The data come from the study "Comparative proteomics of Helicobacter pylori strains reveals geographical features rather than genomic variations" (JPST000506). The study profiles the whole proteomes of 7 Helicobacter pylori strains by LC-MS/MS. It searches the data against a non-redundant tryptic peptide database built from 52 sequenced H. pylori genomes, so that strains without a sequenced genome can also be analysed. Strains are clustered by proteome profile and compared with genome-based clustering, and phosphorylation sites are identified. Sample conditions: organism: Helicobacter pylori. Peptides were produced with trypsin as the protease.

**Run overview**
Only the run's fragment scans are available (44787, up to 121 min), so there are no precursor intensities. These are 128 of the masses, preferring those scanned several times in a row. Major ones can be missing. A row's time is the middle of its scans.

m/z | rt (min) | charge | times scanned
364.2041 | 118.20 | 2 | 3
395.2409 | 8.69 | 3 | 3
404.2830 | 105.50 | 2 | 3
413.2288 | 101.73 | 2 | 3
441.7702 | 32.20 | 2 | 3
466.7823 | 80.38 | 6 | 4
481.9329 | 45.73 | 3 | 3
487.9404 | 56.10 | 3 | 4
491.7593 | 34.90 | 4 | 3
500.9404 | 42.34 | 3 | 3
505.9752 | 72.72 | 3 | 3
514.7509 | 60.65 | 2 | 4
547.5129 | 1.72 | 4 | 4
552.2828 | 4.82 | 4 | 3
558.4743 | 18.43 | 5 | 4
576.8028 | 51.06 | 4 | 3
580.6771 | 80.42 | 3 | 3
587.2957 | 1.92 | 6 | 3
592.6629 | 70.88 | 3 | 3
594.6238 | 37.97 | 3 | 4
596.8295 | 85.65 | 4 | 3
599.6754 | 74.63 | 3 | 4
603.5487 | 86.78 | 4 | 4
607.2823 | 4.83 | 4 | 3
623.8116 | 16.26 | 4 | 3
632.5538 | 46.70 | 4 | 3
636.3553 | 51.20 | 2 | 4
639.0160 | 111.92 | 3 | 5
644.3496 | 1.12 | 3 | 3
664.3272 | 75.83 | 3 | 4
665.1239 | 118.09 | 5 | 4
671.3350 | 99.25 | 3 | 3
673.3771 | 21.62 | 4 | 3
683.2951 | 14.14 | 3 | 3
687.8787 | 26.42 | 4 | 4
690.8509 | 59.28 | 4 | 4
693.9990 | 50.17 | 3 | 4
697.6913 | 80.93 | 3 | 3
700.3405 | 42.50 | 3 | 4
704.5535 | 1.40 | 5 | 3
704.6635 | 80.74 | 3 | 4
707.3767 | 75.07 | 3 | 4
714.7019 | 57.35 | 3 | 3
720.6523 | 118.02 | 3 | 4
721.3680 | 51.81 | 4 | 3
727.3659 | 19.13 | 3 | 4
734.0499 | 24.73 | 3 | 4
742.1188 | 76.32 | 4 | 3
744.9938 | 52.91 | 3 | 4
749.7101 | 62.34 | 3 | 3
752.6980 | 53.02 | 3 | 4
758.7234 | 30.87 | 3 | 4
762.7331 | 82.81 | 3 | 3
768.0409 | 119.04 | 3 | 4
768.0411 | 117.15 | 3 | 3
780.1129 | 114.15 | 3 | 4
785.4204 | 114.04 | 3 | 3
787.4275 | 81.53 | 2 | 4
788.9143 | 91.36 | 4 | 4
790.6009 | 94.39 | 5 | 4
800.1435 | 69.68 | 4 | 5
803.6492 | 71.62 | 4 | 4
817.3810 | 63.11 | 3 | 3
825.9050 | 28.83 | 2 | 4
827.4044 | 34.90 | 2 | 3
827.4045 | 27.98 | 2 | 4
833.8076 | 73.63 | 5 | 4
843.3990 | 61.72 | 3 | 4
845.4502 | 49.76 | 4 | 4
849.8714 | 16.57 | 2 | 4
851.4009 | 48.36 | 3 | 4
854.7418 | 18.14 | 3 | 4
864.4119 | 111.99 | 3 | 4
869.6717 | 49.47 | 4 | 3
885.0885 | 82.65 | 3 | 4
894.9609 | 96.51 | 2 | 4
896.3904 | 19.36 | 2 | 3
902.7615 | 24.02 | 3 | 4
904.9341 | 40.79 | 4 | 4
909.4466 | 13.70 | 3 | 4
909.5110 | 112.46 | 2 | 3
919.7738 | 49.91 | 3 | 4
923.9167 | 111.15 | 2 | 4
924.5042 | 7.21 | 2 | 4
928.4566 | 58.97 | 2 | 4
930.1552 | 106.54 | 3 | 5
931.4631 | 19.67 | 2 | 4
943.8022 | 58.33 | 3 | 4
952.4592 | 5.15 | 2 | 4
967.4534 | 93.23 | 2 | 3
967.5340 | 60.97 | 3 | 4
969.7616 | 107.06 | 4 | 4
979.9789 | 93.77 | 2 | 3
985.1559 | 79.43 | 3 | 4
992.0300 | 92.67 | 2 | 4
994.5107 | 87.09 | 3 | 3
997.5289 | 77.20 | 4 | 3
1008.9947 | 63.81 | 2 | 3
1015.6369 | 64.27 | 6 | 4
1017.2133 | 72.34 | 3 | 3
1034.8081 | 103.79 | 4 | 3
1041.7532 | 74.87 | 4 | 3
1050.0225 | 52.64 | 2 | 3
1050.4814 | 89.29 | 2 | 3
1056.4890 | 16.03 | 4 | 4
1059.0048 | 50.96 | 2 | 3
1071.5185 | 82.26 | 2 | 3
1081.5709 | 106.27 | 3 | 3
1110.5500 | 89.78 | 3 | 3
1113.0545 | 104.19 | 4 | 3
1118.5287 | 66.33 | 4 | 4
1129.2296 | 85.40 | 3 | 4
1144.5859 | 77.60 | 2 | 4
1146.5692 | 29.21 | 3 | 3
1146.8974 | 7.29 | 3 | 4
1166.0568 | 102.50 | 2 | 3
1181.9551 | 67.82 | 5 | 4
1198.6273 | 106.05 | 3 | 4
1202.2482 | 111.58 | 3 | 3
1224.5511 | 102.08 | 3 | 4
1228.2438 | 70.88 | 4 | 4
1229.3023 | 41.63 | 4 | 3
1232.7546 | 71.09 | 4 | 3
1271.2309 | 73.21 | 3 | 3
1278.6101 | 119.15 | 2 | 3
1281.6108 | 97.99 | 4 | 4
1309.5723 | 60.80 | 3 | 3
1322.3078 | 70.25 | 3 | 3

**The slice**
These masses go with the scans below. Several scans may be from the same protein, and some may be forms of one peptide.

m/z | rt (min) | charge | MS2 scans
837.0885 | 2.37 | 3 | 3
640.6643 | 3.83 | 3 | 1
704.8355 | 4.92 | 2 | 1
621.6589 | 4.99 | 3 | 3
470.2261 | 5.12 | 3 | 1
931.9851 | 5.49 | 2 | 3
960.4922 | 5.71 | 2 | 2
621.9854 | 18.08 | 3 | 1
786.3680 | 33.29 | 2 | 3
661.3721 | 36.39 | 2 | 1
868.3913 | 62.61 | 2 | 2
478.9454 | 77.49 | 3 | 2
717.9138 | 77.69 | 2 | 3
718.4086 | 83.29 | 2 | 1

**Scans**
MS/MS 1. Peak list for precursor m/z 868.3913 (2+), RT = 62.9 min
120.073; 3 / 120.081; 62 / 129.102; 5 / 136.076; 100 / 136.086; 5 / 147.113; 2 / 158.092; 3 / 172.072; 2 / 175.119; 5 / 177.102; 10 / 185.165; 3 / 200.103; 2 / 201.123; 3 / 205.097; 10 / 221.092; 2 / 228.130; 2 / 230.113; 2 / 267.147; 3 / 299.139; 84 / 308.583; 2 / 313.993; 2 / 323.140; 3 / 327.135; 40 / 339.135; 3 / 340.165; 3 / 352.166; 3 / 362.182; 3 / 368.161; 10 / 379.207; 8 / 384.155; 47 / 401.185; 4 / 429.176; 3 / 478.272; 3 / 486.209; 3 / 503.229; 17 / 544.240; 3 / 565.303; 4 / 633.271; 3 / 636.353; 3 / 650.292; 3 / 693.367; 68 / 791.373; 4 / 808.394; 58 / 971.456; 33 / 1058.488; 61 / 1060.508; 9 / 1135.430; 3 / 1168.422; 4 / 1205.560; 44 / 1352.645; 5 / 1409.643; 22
Interpretation: YYGFFSYN[Deamidated]GASVGFR
Match confidence: 99%
From: Adhesin (alpA, A0PAQ8)
Matched peaks: 175.119 = y1, 379.207 = y3, 478.272 = y4, 565.303 = y5, 636.353 = y6, 693.367 = y7, 808.394 = y8, 971.456 = y9, 1058.488 = y10, 1205.560 = y11, 1352.645 = y12, 1409.643 = y13, 327.135 = b2, 384.155 = b3, 158.092 = y1-NH3, 362.182 = y3-NH3, 791.373 = y8-NH3, 299.139 = a2, 177.102 = internal-GF-CO, 205.097 = internal-GF, 221.092 = internal-YG, 352.166 = internal-GFF, 368.161 = internal-YGF, 120.081 = immonium F, 136.076 = immonium Y

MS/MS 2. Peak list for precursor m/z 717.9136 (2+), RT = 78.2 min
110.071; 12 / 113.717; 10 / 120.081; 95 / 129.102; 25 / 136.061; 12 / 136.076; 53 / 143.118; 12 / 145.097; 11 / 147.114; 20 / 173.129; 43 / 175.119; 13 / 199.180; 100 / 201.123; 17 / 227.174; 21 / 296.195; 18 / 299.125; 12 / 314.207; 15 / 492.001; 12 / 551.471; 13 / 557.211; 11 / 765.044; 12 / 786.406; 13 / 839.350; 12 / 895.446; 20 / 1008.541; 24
Interpretation: LISILSADLFNTK
Match confidence: 90%
From: Uncharacterized protein (AA973_07015, A0A1A9HA58)
Matched peaks: 147.114 = y1, 895.446 = y8, 1008.541 = y9, 227.174 = b2, 314.207 = b3, 129.102 = y1-H2O, 296.195 = b3-H2O, 199.180 = a2, 173.129 = internal-IS-CO, 201.123 = internal-IS, 120.081 = immonium F

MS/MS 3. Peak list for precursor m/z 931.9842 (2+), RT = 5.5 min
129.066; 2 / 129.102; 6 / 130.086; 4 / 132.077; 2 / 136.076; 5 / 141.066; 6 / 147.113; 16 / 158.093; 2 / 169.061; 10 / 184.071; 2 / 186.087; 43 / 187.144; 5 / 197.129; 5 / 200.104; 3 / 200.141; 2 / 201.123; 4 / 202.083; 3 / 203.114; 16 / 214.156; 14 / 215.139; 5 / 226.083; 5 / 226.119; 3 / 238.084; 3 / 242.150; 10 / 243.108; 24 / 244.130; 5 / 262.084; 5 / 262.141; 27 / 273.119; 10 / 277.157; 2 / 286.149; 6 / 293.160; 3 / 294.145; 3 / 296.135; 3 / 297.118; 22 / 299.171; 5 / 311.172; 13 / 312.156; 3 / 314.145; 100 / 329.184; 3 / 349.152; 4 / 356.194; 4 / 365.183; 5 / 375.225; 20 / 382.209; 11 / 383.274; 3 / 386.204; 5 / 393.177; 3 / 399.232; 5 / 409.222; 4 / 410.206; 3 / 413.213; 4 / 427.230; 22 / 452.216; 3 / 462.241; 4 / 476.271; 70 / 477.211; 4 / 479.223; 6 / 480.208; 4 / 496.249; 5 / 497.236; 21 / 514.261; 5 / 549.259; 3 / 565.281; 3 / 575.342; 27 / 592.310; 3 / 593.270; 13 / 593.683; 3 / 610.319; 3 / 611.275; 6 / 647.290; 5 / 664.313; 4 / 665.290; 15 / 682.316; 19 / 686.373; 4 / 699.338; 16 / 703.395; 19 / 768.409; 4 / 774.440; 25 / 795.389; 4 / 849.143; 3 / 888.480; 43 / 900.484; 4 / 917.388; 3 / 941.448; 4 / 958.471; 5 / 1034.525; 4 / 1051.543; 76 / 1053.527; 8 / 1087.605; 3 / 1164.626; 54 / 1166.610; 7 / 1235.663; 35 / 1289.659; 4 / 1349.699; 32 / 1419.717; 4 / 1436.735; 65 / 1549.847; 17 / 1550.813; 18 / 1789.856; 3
Interpretation: ANQLSNALYNAQVTLDK
Match confidence: 99%
From: Adhesin (alpA, A0PAQ8)
Matched peaks: 147.113 = y1, 262.141 = y2, 375.225 = y3, 476.271 = y4, 575.342 = y5, 703.395 = y6, 774.440 = y7, 888.480 = y8, 1051.543 = y9, 1164.626 = y10, 1235.663 = y11, 1349.699 = y12, 1436.735 = y13, 186.087 = b2, 314.145 = b3, 427.230 = b4, 514.261 = b5, 699.338 = b7, 129.102 = y1-H2O, 130.086 = y1-NH3, 244.130 = y2-H2O, 686.373 = y6-NH3, 1034.525 = y9-NH3, 1419.717 = y13-NH3, 169.061 = b2-NH3, 296.135 = b3-H2O, 297.118 = b3-NH3, 409.222 = b4-H2O, 410.206 = b4-NH3, 496.249 = b5-H2O, 497.236 = b5-NH3, 611.275 = b6-NH3, 682.316 = b7-NH3, 958.471 = b9-NH3, 158.093 = a2, 286.149 = a3, 399.232 = a4, 184.071 = internal-SN-H2O, 187.144 = internal-TL-CO, 197.129 = internal-TL-H2O, 200.104 = internal-AQ, 201.123 = internal-LS, 202.083 = internal-SN, 214.156 = internal-QL-CO, 215.139 = internal-TL, 242.150 = internal-QL, 243.108 = internal-NQ, 273.119 = internal-SNA, 277.157 = internal-LY, 299.171 = internal-NAL, 311.172 = internal-QLS-H2O, 329.184 = internal-QLS, 349.152 = internal-YNA, 356.194 = internal-NQL, 386.204 = internal-LSNA, 413.213 = internal-NAQV, 462.241 = internal-NALY, 477.211 = internal-YNAQ, 136.076 = immonium Y

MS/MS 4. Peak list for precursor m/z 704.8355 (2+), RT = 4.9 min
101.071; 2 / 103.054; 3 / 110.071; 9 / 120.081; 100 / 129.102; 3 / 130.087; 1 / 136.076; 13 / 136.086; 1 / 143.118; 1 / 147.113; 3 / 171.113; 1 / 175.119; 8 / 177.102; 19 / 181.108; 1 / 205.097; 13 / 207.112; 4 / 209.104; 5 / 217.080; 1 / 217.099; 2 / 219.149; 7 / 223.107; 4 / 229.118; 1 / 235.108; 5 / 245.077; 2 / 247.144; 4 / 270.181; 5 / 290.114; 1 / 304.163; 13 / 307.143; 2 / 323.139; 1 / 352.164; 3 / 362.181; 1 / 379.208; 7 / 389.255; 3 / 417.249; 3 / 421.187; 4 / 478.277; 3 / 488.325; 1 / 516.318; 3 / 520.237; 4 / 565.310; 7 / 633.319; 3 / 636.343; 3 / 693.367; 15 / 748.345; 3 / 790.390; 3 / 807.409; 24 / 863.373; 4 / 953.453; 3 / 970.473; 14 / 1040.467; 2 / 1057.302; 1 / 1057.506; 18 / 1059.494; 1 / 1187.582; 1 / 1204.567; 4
Compared with scan 1, the neutral mass is about 327.11 Da lighter. The peaks in common include scan 1's y1, y3, y4, y5, y6 and y7.
Interpretation: GFFSYNGASVGFR
Match confidence: 99%
From: Adhesin (alpA, A0PAQ8)
Matched peaks: 175.119 = y1, 379.208 = y3, 478.277 = y4, 565.310 = y5, 636.343 = y6, 693.367 = y7, 807.409 = y8, 970.473 = y9, 1057.506 = y10, 1204.567 = y11, 205.097 = b2, 352.164 = b3, 362.181 = y3-NH3, 790.390 = y8-NH3, 953.453 = y9-NH3, 421.187 = b4-H2O, 177.102 = a2, 207.112 = internal-FS-CO, 217.099 = internal-FS-H2O, 235.108 = internal-FS, 304.163 = internal-VGF, 120.081 = immonium F, 136.076 = immonium Y

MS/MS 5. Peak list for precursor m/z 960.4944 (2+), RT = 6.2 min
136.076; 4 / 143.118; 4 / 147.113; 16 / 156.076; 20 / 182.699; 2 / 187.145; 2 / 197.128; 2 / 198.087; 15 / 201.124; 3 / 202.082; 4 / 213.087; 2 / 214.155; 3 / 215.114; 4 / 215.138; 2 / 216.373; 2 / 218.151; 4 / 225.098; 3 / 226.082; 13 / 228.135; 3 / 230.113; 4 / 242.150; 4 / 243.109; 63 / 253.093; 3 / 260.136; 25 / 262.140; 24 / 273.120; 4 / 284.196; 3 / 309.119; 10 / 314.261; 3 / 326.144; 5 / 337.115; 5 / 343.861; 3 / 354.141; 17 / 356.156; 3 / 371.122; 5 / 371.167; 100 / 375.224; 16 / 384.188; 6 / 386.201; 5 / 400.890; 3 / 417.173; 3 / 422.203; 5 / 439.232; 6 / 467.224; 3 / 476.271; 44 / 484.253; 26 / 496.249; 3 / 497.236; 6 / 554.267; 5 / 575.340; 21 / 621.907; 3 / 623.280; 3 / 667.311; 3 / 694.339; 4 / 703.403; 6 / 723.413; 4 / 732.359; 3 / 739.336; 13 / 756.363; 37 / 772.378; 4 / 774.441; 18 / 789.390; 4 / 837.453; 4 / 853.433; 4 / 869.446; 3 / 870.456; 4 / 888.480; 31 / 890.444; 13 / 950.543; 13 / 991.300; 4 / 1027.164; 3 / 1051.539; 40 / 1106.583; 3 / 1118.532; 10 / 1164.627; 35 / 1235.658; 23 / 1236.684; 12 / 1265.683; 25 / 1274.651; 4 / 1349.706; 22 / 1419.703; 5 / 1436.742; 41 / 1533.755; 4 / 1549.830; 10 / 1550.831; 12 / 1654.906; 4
Relative to scan 3, the neutral mass is about 57.02 Da heavier. The peaks in common include that scan's y6, y7, y8, y9, y10, y11, y12 and y13. Moved by the same mass: that scan's b2 to 243.109, b3 to 371.167, b4 to 484.253, b7 to 756.363.
Interpretation: [Carbamidomethyl]-ANQLSNALYNAQVTLDK
Match confidence: 60%
From: Adhesin (alpA, A0PAQ8), if the peptide is right
Matched peaks: 147.113 = y1, 262.140 = y2, 375.224 = y3, 476.271 = y4, 575.340 = y5, 703.403 = y6, 774.441 = y7, 888.480 = y8, 1051.539 = y9, 1164.627 = y10, 1235.658 = y11, 1349.706 = y12, 1436.742 = y13, 1549.830 = y14, 243.109 = b2, 371.167 = b3, 484.253 = b4, 756.363 = b7, 869.446 = b8, 1419.703 = y13-NH3, 225.098 = b2-H2O, 226.082 = b2-NH3, 354.141 = b3-NH3, 467.224 = b4-NH3, 667.311 = b6-H2O, 739.336 = b7-NH3, 215.114 = a2, 187.145 = internal-TL-CO, 197.128 = internal-TL-H2O, 201.124 = internal-LS, 202.082 = internal-SN, 214.155 = internal-QL-CO, 215.138 = internal-TL, 228.135 = internal-QV, 242.150 = internal-QL, 273.120 = internal-SNA, 386.201 = internal-LSNA, 136.076 = immonium Y, 870.456 = b8 13C, 1550.831 = y14 13C

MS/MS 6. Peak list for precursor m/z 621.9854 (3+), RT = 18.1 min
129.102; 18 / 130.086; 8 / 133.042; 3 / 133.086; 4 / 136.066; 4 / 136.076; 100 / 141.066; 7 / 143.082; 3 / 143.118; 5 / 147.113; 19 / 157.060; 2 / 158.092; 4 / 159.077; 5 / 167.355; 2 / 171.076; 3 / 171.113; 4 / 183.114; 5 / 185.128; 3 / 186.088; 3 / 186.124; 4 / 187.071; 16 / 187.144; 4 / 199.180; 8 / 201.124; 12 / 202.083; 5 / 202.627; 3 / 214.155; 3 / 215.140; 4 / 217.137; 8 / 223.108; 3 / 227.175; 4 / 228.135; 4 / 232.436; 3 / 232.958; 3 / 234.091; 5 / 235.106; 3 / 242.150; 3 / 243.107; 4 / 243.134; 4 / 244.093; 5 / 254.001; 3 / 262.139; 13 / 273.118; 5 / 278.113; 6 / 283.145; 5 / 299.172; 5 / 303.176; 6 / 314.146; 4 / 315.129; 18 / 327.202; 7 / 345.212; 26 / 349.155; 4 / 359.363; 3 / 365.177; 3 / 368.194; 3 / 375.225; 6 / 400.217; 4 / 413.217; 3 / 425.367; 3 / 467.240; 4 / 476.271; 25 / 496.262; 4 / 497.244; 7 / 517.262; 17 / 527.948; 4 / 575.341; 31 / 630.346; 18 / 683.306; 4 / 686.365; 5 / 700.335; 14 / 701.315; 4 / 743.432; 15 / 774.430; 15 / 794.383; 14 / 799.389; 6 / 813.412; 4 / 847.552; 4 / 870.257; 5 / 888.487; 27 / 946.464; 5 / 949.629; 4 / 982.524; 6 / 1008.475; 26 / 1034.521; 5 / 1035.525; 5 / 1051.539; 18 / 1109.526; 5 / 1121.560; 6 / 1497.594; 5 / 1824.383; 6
Against scan 3, this peptide measures about 0.98 Da heavier. The peaks in common include scan 3's y1, y2, y3, y4, y5, y7, y8 and y9. Shifted by that mass: that scan's b2 to 187.071, b3 to 315.129.
Interpretation: AN[Deamidated]QLSNALYNAQVTLDK
Match confidence: 90%
From: Adhesin (alpA, A0PAQ8)
Matched peaks: 147.113 = y1, 262.139 = y2, 375.225 = y3, 476.271 = y4, 575.341 = y5, 774.430 = y7, 888.487 = y8, 1051.539 = y9, 187.071 = b2, 315.129 = b3, 700.335 = b7, 813.412 = b8, 129.102 = y1-H2O, 130.086 = y1-NH3, 686.365 = y6-NH3, 1034.521 = y9-NH3, 517.262 = y9-H2O^2+, 683.306 = b7-NH3, 159.077 = a2, 158.092 = internal-NA-CO, 183.114 = internal-LS-H2O, 185.128 = internal-AL, 186.088 = internal-NA, 187.144 = internal-TL-CO, 201.124 = internal-LS, 202.083 = internal-SN, 214.155 = internal-QL-CO, 215.140 = internal-TL, 228.135 = internal-QV, 242.150 = internal-QL, 244.093 = internal-N[Deamidated]Q, 273.118 = internal-SNA, 278.113 = internal-YN, 299.172 = internal-NAL, 314.146 = internal-NAQ, 349.155 = internal-YNA, 400.217 = internal-AQVT, 413.217 = internal-NAQV, 136.076 = immonium Y, 1035.525 = y9-NH3 13C

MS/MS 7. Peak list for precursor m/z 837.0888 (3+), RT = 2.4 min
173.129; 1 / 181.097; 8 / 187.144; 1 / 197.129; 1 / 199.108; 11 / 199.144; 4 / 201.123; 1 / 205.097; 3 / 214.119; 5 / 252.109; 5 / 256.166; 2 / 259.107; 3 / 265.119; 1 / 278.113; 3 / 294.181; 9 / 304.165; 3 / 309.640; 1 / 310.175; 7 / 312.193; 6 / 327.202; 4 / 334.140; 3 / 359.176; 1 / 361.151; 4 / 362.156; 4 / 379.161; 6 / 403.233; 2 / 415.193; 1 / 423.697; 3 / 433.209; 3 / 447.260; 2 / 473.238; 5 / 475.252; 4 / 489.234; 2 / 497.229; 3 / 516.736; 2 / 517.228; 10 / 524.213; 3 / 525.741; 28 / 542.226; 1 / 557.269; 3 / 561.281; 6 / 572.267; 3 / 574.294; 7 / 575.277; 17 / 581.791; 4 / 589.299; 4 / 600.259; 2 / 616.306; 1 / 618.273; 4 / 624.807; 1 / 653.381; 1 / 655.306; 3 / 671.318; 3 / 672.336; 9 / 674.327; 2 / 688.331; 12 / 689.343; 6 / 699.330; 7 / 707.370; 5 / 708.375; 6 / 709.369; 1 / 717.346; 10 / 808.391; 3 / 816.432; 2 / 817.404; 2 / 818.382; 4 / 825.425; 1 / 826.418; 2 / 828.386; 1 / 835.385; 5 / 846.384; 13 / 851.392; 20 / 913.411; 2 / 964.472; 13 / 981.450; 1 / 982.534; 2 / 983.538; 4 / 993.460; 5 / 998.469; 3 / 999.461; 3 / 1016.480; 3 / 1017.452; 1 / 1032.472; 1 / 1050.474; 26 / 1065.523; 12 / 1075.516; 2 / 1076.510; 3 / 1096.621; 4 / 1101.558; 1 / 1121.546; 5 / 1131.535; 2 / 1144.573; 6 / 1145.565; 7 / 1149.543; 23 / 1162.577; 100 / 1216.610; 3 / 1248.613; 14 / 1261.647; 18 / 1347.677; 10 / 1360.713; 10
Interpretation: HNQHTVEFGVVVPTIYNTYYK
Match confidence: 99%
From: Adhesin (alpA, A0PAQ8)
Matched peaks: 310.175 = y2, 473.238 = y3, 574.294 = y4, 688.331 = y5, 851.392 = y6, 964.472 = y7, 1065.523 = y8, 1162.577 = y9, 581.791 = y9^2+, 1261.647 = y10, 1360.713 = y11, 252.109 = b2, 517.228 = b4, 618.273 = b5, 309.640 = b5^2+, 717.346 = b6, 359.176 = b6^2+, 846.384 = b7, 423.697 = b7^2+, 993.460 = b8, 497.229 = b8^2+, 1050.474 = b9, 525.741 = b9^2+, 1149.543 = b10, 575.277 = b10^2+, 1248.613 = b11, 624.807 = b11^2+, 1347.677 = b12, 1144.573 = y9-H2O, 362.156 = b3-H2O, 600.259 = b5-H2O, 699.330 = b6-H2O, 1032.472 = b9-H2O, 516.736 = b9-H2O^2+, 1131.535 = b10-H2O, 489.234 = a4, 689.343 = a6, 818.382 = a7, 1121.546 = a10, 173.129 = internal-TV-CO, 181.097 = internal-PT-H2O, 197.129 = internal-VP, 199.108 = internal-PT, 199.144 = internal-VV, 201.123 = internal-TV, 205.097 = internal-FG, 256.166 = internal-GVV, 265.119 = internal-TY, 278.113 = internal-YN, 294.181 = internal-PTI-H2O, 304.165 = internal-FGV, 312.193 = internal-PTI, 334.140 = internal-EFG, 361.151 = internal-YNT-H2O, 379.161 = internal-YNT, 403.233 = internal-FGVV, 433.209 = internal-VEFG, 475.252 = internal-PTIY, 542.226 = internal-YNTY, 589.299 = internal-PTIYN, 1145.565 = y9-H2O 13C

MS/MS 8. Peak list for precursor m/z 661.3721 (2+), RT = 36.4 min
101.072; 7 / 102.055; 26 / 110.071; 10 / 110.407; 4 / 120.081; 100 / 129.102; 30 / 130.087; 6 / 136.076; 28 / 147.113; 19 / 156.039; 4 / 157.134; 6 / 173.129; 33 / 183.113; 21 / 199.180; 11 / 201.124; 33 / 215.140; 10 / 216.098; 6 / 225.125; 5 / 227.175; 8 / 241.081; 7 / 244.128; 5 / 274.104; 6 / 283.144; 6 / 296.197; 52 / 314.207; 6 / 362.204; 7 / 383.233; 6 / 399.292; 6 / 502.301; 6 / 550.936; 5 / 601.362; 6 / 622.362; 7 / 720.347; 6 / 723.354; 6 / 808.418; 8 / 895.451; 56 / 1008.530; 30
Relative to scan 2, this peptide measures about 113.08 Da lighter. Shared peaks include that scan's y1, y8 and y9. Shifted by that mass: that scan's b3 to 201.124 (b2 here).
Interpretation: ISILSADLFNTK
Match confidence: 99%
From: Uncharacterized protein (AA973_07015, A0A1A9HA58)
Matched peaks: 147.113 = y1, 362.204 = y3, 622.362 = y5, 808.418 = y7, 895.451 = y8, 1008.530 = y9, 201.124 = b2, 314.207 = b3, 129.102 = y1-H2O, 130.087 = y1-NH3, 720.347 = y6-NH3, 183.113 = b2-H2O, 296.197 = b3-H2O, 173.129 = a2, 199.180 = internal-IL-CO, 216.098 = internal-NT, 227.175 = internal-IL, 274.104 = internal-SAD, 120.081 = immonium F

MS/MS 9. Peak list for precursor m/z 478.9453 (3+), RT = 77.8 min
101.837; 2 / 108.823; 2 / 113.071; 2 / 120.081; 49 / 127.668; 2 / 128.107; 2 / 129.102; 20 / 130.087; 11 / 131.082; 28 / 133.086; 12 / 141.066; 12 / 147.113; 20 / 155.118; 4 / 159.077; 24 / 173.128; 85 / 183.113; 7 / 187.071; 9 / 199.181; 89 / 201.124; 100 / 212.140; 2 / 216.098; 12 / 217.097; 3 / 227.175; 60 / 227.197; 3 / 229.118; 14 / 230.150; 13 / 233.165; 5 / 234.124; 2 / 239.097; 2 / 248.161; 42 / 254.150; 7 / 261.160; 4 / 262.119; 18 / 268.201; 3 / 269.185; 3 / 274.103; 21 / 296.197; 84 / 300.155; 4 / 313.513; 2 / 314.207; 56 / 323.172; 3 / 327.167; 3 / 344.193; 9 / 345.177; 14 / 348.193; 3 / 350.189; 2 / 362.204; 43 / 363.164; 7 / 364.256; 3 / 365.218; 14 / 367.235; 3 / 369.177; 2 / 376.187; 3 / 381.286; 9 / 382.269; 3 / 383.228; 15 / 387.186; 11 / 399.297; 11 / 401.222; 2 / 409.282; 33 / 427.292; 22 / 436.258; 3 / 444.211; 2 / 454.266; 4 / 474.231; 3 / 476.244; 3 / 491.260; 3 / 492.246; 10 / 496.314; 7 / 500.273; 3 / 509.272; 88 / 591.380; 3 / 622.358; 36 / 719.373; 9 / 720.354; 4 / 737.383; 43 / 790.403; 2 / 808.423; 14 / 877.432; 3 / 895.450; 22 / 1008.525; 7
The same neutral mass as scan 2, in a different charge state and at about the same time. The peaks in common include that scan's b2, b3, y1 and y8.
Interpretation: LISILSADLFNTK
Match confidence: 99%
From: Uncharacterized protein (AA973_07015, A0A1A9HA58)
Matched peaks: 147.113 = y1, 248.161 = y2, 362.204 = y3, 509.272 = y4, 622.358 = y5, 737.383 = y6, 808.423 = y7, 895.450 = y8, 227.175 = b2, 314.207 = b3, 427.292 = b4, 129.102 = y1-H2O, 130.087 = y1-NH3, 230.150 = y2-H2O, 344.193 = y3-H2O, 345.177 = y3-NH3, 491.260 = y4-H2O, 492.246 = y4-NH3, 719.373 = y6-H2O, 720.354 = y6-NH3, 790.403 = y7-H2O, 296.197 = b3-H2O, 409.282 = b4-H2O, 199.181 = a2, 399.297 = a4, 131.082 = internal-SA-CO, 141.066 = internal-SA-H2O, 159.077 = internal-SA, 173.128 = internal-IS-CO, 183.113 = internal-IS-H2O, 187.071 = internal-AD, 201.124 = internal-IS, 216.098 = internal-NT, 229.118 = internal-DL, 233.165 = internal-LF-CO, 234.124 = internal-FN-CO, 261.160 = internal-LF, 262.119 = internal-FN, 274.103 = internal-SAD, 300.155 = internal-ADL, 363.164 = internal-FNT, 376.187 = internal-DLF, 387.186 = internal-LSAD, 476.244 = internal-LFNT, 120.081 = immonium F, 217.097 = internal-NT 13C

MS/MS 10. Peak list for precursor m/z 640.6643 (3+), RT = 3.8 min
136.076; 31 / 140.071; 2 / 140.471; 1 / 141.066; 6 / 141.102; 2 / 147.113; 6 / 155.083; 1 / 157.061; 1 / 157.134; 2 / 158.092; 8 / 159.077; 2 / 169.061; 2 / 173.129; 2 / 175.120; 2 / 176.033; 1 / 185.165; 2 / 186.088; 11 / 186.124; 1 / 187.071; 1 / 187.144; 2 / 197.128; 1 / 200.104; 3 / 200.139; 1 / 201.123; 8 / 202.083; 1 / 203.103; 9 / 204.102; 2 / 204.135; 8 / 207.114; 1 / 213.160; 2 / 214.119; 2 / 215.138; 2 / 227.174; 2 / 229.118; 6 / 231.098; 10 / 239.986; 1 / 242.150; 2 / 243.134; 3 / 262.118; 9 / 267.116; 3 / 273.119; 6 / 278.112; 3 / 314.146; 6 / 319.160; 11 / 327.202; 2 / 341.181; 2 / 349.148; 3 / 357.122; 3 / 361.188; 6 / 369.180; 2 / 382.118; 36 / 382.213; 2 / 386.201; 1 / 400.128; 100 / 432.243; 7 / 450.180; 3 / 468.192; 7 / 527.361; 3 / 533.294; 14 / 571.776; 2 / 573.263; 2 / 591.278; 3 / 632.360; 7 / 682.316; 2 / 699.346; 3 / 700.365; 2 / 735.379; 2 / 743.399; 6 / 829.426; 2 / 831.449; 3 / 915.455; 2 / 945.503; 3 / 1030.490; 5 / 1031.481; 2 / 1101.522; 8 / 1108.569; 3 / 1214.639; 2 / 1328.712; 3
Interpretation: ANQLSNALYNAQVTLD[Carbamidomethyl]K
Match confidence: 45%
Alternative assignments: ANQLSNALYNAQVTLDK[Carbamidomethyl] (confidence 30%)
Too few site-determining ions to place the modification firmly.
From: Adhesin (alpA, A0PAQ8), if the peptide is right
Matched peaks for the first candidate: 147.113 = y1, 319.160 = y2, 432.243 = y3, 533.294 = y4, 632.360 = y5, 831.449 = y7, 945.503 = y8, 1108.569 = y9, 186.088 = b2, 314.146 = b3, 699.346 = b7, 743.399 = y6-NH3, 169.061 = b2-NH3, 682.316 = b7-NH3, 158.092 = a2, 273.119 = internal-SNA, 349.148 = internal-YNA, 386.201 = internal-LSNA, 136.076 = immonium Y

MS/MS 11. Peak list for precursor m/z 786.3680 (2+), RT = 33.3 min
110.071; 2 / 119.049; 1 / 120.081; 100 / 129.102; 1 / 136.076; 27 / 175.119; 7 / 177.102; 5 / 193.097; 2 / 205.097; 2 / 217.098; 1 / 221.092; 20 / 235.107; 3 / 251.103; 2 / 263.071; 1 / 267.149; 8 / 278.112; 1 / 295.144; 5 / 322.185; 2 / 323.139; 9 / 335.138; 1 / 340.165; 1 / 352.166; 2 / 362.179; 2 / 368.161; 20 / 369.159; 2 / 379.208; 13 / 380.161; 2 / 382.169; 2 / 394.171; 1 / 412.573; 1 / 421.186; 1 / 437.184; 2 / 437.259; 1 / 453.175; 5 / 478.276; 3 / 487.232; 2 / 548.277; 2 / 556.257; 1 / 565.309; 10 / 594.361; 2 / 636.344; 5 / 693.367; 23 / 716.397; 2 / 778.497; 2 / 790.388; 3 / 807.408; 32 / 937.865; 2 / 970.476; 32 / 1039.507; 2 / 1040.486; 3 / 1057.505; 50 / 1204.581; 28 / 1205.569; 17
Against scan 4, this peptide measures about 163.07 Da heavier. The peaks in common include scan 4's y4, y5, y6, y7, y8, y9, y10 and y11. Moved by the same mass: scan 4's b2 to 368.161 (b3 here).
Interpretation: YGFFSYNGASVGFR
Match confidence: 99%
From: Adhesin (alpA, A0PAQ8)
Matched peaks: 175.119 = y1, 322.185 = y2, 379.208 = y3, 478.276 = y4, 565.309 = y5, 636.344 = y6, 693.367 = y7, 807.408 = y8, 970.476 = y9, 1057.505 = y10, 1204.581 = y11, 221.092 = b2, 368.161 = b3, 362.179 = y3-NH3, 548.277 = y5-NH3, 790.388 = y8-NH3, 1040.486 = y10-NH3, 193.097 = a2, 340.165 = a3, 177.102 = internal-GF-CO, 205.097 = internal-GF, 217.098 = internal-FS-H2O, 235.107 = internal-FS, 251.103 = internal-SY, 267.149 = internal-FF-CO, 278.112 = internal-YN, 295.144 = internal-FF, 335.138 = internal-YNG, 352.166 = internal-GFF, 382.169 = internal-FFS, 120.081 = immonium F, 136.076 = immonium Y, 369.159 = b3 13C, 1205.569 = y11 13C

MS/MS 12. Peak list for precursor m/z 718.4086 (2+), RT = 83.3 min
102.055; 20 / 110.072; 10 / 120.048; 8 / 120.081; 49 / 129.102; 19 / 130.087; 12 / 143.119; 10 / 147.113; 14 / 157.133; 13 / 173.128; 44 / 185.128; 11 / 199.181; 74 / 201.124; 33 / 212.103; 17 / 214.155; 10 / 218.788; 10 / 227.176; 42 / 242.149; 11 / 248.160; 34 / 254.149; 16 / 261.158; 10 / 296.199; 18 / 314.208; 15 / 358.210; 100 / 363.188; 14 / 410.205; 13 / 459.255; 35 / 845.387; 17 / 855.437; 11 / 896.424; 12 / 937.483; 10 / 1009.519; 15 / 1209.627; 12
Compared with scan 9, the neutral mass is about 0.99 Da heavier. Shared peaks include that scan's b2, b3, y1 and y2. Moved by the same mass: that scan's y3 to 363.188, y8 to 896.424.
Interpretation: LISILSADLFN[Deamidated]TK
Match confidence: 98%
From: Uncharacterized protein (AA973_07015, A0A1A9HA58)
Matched peaks: 147.113 = y1, 248.160 = y2, 363.188 = y3, 896.424 = y8, 1009.519 = y9, 1209.627 = y11, 227.176 = b2, 314.208 = b3, 129.102 = y1-H2O, 130.087 = y1-NH3, 296.199 = b3-H2O, 199.181 = a2, 173.128 = internal-IS-CO, 201.124 = internal-IS, 261.158 = internal-LF, 120.081 = immonium F

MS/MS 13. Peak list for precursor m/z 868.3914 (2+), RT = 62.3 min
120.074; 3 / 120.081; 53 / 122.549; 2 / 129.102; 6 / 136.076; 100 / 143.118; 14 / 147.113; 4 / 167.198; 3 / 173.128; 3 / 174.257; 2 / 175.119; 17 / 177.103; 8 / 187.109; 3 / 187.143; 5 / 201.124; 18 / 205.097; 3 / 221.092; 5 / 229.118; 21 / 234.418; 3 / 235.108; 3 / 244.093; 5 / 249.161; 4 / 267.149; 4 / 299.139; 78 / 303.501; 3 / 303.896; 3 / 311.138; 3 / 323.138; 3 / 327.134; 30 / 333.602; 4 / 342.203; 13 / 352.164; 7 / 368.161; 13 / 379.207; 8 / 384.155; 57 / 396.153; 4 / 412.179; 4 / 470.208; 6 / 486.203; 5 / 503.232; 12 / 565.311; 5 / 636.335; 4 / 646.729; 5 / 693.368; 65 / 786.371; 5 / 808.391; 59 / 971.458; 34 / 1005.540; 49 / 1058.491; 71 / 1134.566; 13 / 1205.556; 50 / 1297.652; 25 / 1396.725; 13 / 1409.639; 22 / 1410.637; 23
The same precursor as scan 1. Shared peaks include that scan's y3, y5, y7, y8, y9, y10, y11 and y13.
Interpretation: YYGFFSYN[Deamidated]GASVGFR
Match confidence: 99%
From: Adhesin (alpA, A0PAQ8)
Matched peaks: 175.119 = y1, 379.207 = y3, 565.311 = y5, 636.335 = y6, 693.368 = y7, 808.391 = y8, 971.458 = y9, 1058.491 = y10, 1205.556 = y11, 1409.639 = y13, 327.134 = b2, 384.155 = b3, 299.139 = a2, 177.103 = internal-GF-CO, 187.109 = internal-SV, 205.097 = internal-GF, 221.092 = internal-YG, 235.108 = internal-FS, 244.093 = internal-N[Deamidated]GA, 352.164 = internal-GFF, 368.161 = internal-YGF, 120.081 = immonium F, 136.076 = immonium Y, 1410.637 = y13 13C

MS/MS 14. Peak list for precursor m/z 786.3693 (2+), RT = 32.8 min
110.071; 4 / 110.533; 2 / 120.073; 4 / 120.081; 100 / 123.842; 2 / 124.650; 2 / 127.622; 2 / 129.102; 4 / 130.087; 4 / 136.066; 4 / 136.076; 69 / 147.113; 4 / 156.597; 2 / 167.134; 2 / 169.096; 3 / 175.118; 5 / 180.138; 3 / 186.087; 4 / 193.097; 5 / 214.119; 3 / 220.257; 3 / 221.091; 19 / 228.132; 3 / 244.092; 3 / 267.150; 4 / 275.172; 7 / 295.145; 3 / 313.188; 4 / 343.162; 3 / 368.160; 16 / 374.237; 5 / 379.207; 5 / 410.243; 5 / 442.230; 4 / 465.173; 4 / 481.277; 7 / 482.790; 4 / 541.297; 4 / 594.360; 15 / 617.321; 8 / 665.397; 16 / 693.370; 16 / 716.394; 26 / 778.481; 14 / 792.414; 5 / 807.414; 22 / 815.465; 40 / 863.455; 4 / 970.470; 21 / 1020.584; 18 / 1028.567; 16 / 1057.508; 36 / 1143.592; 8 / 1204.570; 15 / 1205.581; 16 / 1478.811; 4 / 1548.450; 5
Same precursor as scan 11. Recurring here: that scan's b3, y1, y3, y7, y8, y9, y10 and y11.
Interpretation: YGFFSYNGASVGFR
Match confidence: 99%
From: Adhesin (alpA, A0PAQ8)
Matched peaks: 175.118 = y1, 379.207 = y3, 693.370 = y7, 807.414 = y8, 970.470 = y9, 1057.508 = y10, 1204.570 = y11, 221.091 = b2, 368.160 = b3, 193.097 = a2, 267.150 = internal-FF-CO, 295.145 = internal-FF, 120.081 = immonium F, 136.076 = immonium Y, 1205.581 = y11 13C

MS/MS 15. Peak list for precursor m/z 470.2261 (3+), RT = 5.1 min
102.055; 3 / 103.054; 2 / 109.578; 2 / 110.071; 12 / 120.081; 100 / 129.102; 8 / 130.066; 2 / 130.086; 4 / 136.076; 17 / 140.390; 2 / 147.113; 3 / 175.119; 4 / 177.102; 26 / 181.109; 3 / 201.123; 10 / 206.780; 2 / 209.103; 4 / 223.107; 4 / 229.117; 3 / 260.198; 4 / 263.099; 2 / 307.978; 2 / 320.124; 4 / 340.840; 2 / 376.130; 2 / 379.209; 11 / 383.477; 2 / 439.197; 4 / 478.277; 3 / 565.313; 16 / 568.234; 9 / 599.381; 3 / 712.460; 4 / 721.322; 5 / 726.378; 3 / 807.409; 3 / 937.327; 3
Same neutral mass as scan 4, at another charge and at about the same time. Shared peaks include scan 4's y1, y3, y4, y5 and y8.
Interpretation: GFFSYNGASVGFR
Match confidence: 99%
From: Adhesin (alpA, A0PAQ8)
Matched peaks: 175.119 = y1, 379.209 = y3, 478.277 = y4, 565.313 = y5, 807.409 = y8, 439.197 = b4, 177.102 = a2, 120.081 = immonium F, 136.076 = immonium Y

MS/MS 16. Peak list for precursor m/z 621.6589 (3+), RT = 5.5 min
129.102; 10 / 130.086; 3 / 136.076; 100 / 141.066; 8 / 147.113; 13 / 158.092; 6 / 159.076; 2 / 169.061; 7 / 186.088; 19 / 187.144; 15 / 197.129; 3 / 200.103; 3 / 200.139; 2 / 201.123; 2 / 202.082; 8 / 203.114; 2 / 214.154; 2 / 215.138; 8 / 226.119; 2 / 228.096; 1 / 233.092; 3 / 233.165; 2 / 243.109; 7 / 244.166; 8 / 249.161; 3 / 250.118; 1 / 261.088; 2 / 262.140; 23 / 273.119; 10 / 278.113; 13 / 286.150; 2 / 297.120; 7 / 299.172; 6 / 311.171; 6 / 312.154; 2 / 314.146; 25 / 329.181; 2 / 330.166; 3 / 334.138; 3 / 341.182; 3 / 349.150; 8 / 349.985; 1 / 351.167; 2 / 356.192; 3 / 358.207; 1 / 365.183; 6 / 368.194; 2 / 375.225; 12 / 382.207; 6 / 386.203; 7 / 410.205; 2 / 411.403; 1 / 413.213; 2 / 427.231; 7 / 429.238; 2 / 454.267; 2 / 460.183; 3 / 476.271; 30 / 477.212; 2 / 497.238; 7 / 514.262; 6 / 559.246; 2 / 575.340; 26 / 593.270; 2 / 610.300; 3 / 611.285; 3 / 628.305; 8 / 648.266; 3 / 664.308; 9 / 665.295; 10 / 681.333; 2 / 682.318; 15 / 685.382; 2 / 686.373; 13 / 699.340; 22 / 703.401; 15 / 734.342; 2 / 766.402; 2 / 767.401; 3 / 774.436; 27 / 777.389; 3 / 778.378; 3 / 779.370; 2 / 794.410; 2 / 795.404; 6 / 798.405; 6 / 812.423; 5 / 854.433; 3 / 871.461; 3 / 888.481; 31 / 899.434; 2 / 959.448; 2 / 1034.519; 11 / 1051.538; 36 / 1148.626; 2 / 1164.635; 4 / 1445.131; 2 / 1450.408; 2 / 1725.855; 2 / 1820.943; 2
Same neutral mass as scan 3, in a different charge state and at about the same time. Recurring here: scan 3's y3, y4, y5, y6, y7, y8, y9 and y10.
Interpretation: ANQLSNALYNAQVTLDK
Match confidence: 99%
From: Adhesin (alpA, A0PAQ8)
Matched peaks: 147.113 = y1, 262.140 = y2, 375.225 = y3, 476.271 = y4, 575.340 = y5, 703.401 = y6, 774.436 = y7, 888.481 = y8, 1051.538 = y9, 1164.635 = y10, 186.088 = b2, 314.146 = b3, 427.231 = b4, 514.262 = b5, 628.305 = b6, 699.340 = b7, 812.423 = b8, 129.102 = y1-H2O, 130.086 = y1-NH3, 685.382 = y6-H2O, 686.373 = y6-NH3, 871.461 = y8-NH3, 1034.519 = y9-NH3, 169.061 = b2-NH3, 297.120 = b3-NH3, 410.205 = b4-NH3, 497.238 = b5-NH3, 610.300 = b6-H2O, 611.285 = b6-NH3, 681.333 = b7-H2O, 682.318 = b7-NH3, 794.410 = b8-H2O, 795.404 = b8-NH3, 158.092 = a2, 286.150 = a3, 187.144 = internal-TL-CO, 197.129 = internal-TL-H2O, 200.103 = internal-AQ, 201.123 = internal-LS, 202.082 = internal-SN, 215.138 = internal-TL, 243.109 = internal-NQ, 250.118 = internal-YN-CO, 273.119 = internal-SNA, 278.113 = internal-YN, 299.172 = internal-NAL, 311.171 = internal-QLS-H2O, 312.154 = internal-TLD-H2O, 329.181 = internal-QLS, 330.166 = internal-TLD, 349.150 = internal-YNA, 356.192 = internal-NQL, 386.203 = internal-LSNA, 413.213 = internal-NAQV, 429.238 = internal-VTLD, 477.212 = internal-YNAQ, 136.076 = immonium Y

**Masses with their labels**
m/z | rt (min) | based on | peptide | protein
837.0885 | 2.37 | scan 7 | HNQHTVEFGVVVPTIYNTYYK | alpA
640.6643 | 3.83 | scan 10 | ANQLSNALYNAQVTLD[Carbamidomethyl]K (only a guess) | alpA, if the peptide is right
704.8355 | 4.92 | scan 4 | GFFSYNGASVGFR | alpA
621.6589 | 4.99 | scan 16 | ANQLSNALYNAQVTLDK | alpA
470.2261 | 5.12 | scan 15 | GFFSYNGASVGFR | alpA
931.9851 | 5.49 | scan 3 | ANQLSNALYNAQVTLDK | alpA
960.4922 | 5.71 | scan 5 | [Carbamidomethyl]-ANQLSNALYNAQVTLDK (uncertain) | alpA, if the peptide is right
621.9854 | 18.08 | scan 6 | AN[Deamidated]QLSNALYNAQVTLDK | alpA
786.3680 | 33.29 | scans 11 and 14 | YGFFSYNGASVGFR | alpA
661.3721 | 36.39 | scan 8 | ISILSADLFNTK | Uncharacterized protein (A0A1A9HA58)
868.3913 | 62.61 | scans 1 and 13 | YYGFFSYN[Deamidated]GASVGFR | alpA
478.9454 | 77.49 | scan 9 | LISILSADLFNTK | Uncharacterized protein (A0A1A9HA58)
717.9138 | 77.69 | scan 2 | LISILSADLFNTK | Uncharacterized protein (A0A1A9HA58)
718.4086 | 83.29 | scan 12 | LISILSADLFN[Deamidated]TK | Uncharacterized protein (A0A1A9HA58)

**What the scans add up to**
- Scans 1, 3, 4, 6, 7, 11, 13, 14, 15 and 16: 5 peptides of Adhesin (alpA, A0PAQ8). These scans cover residues 305-321, 372-386 and 475-495 of its 517 residues. Scans 5 and 10 may belong here too.
- Scans 2, 8, 9 and 12: 2 peptides of Uncharacterized protein (AA973_07015, A0A1A9HA58). These scans cover residues 58-70 of its 225 residues.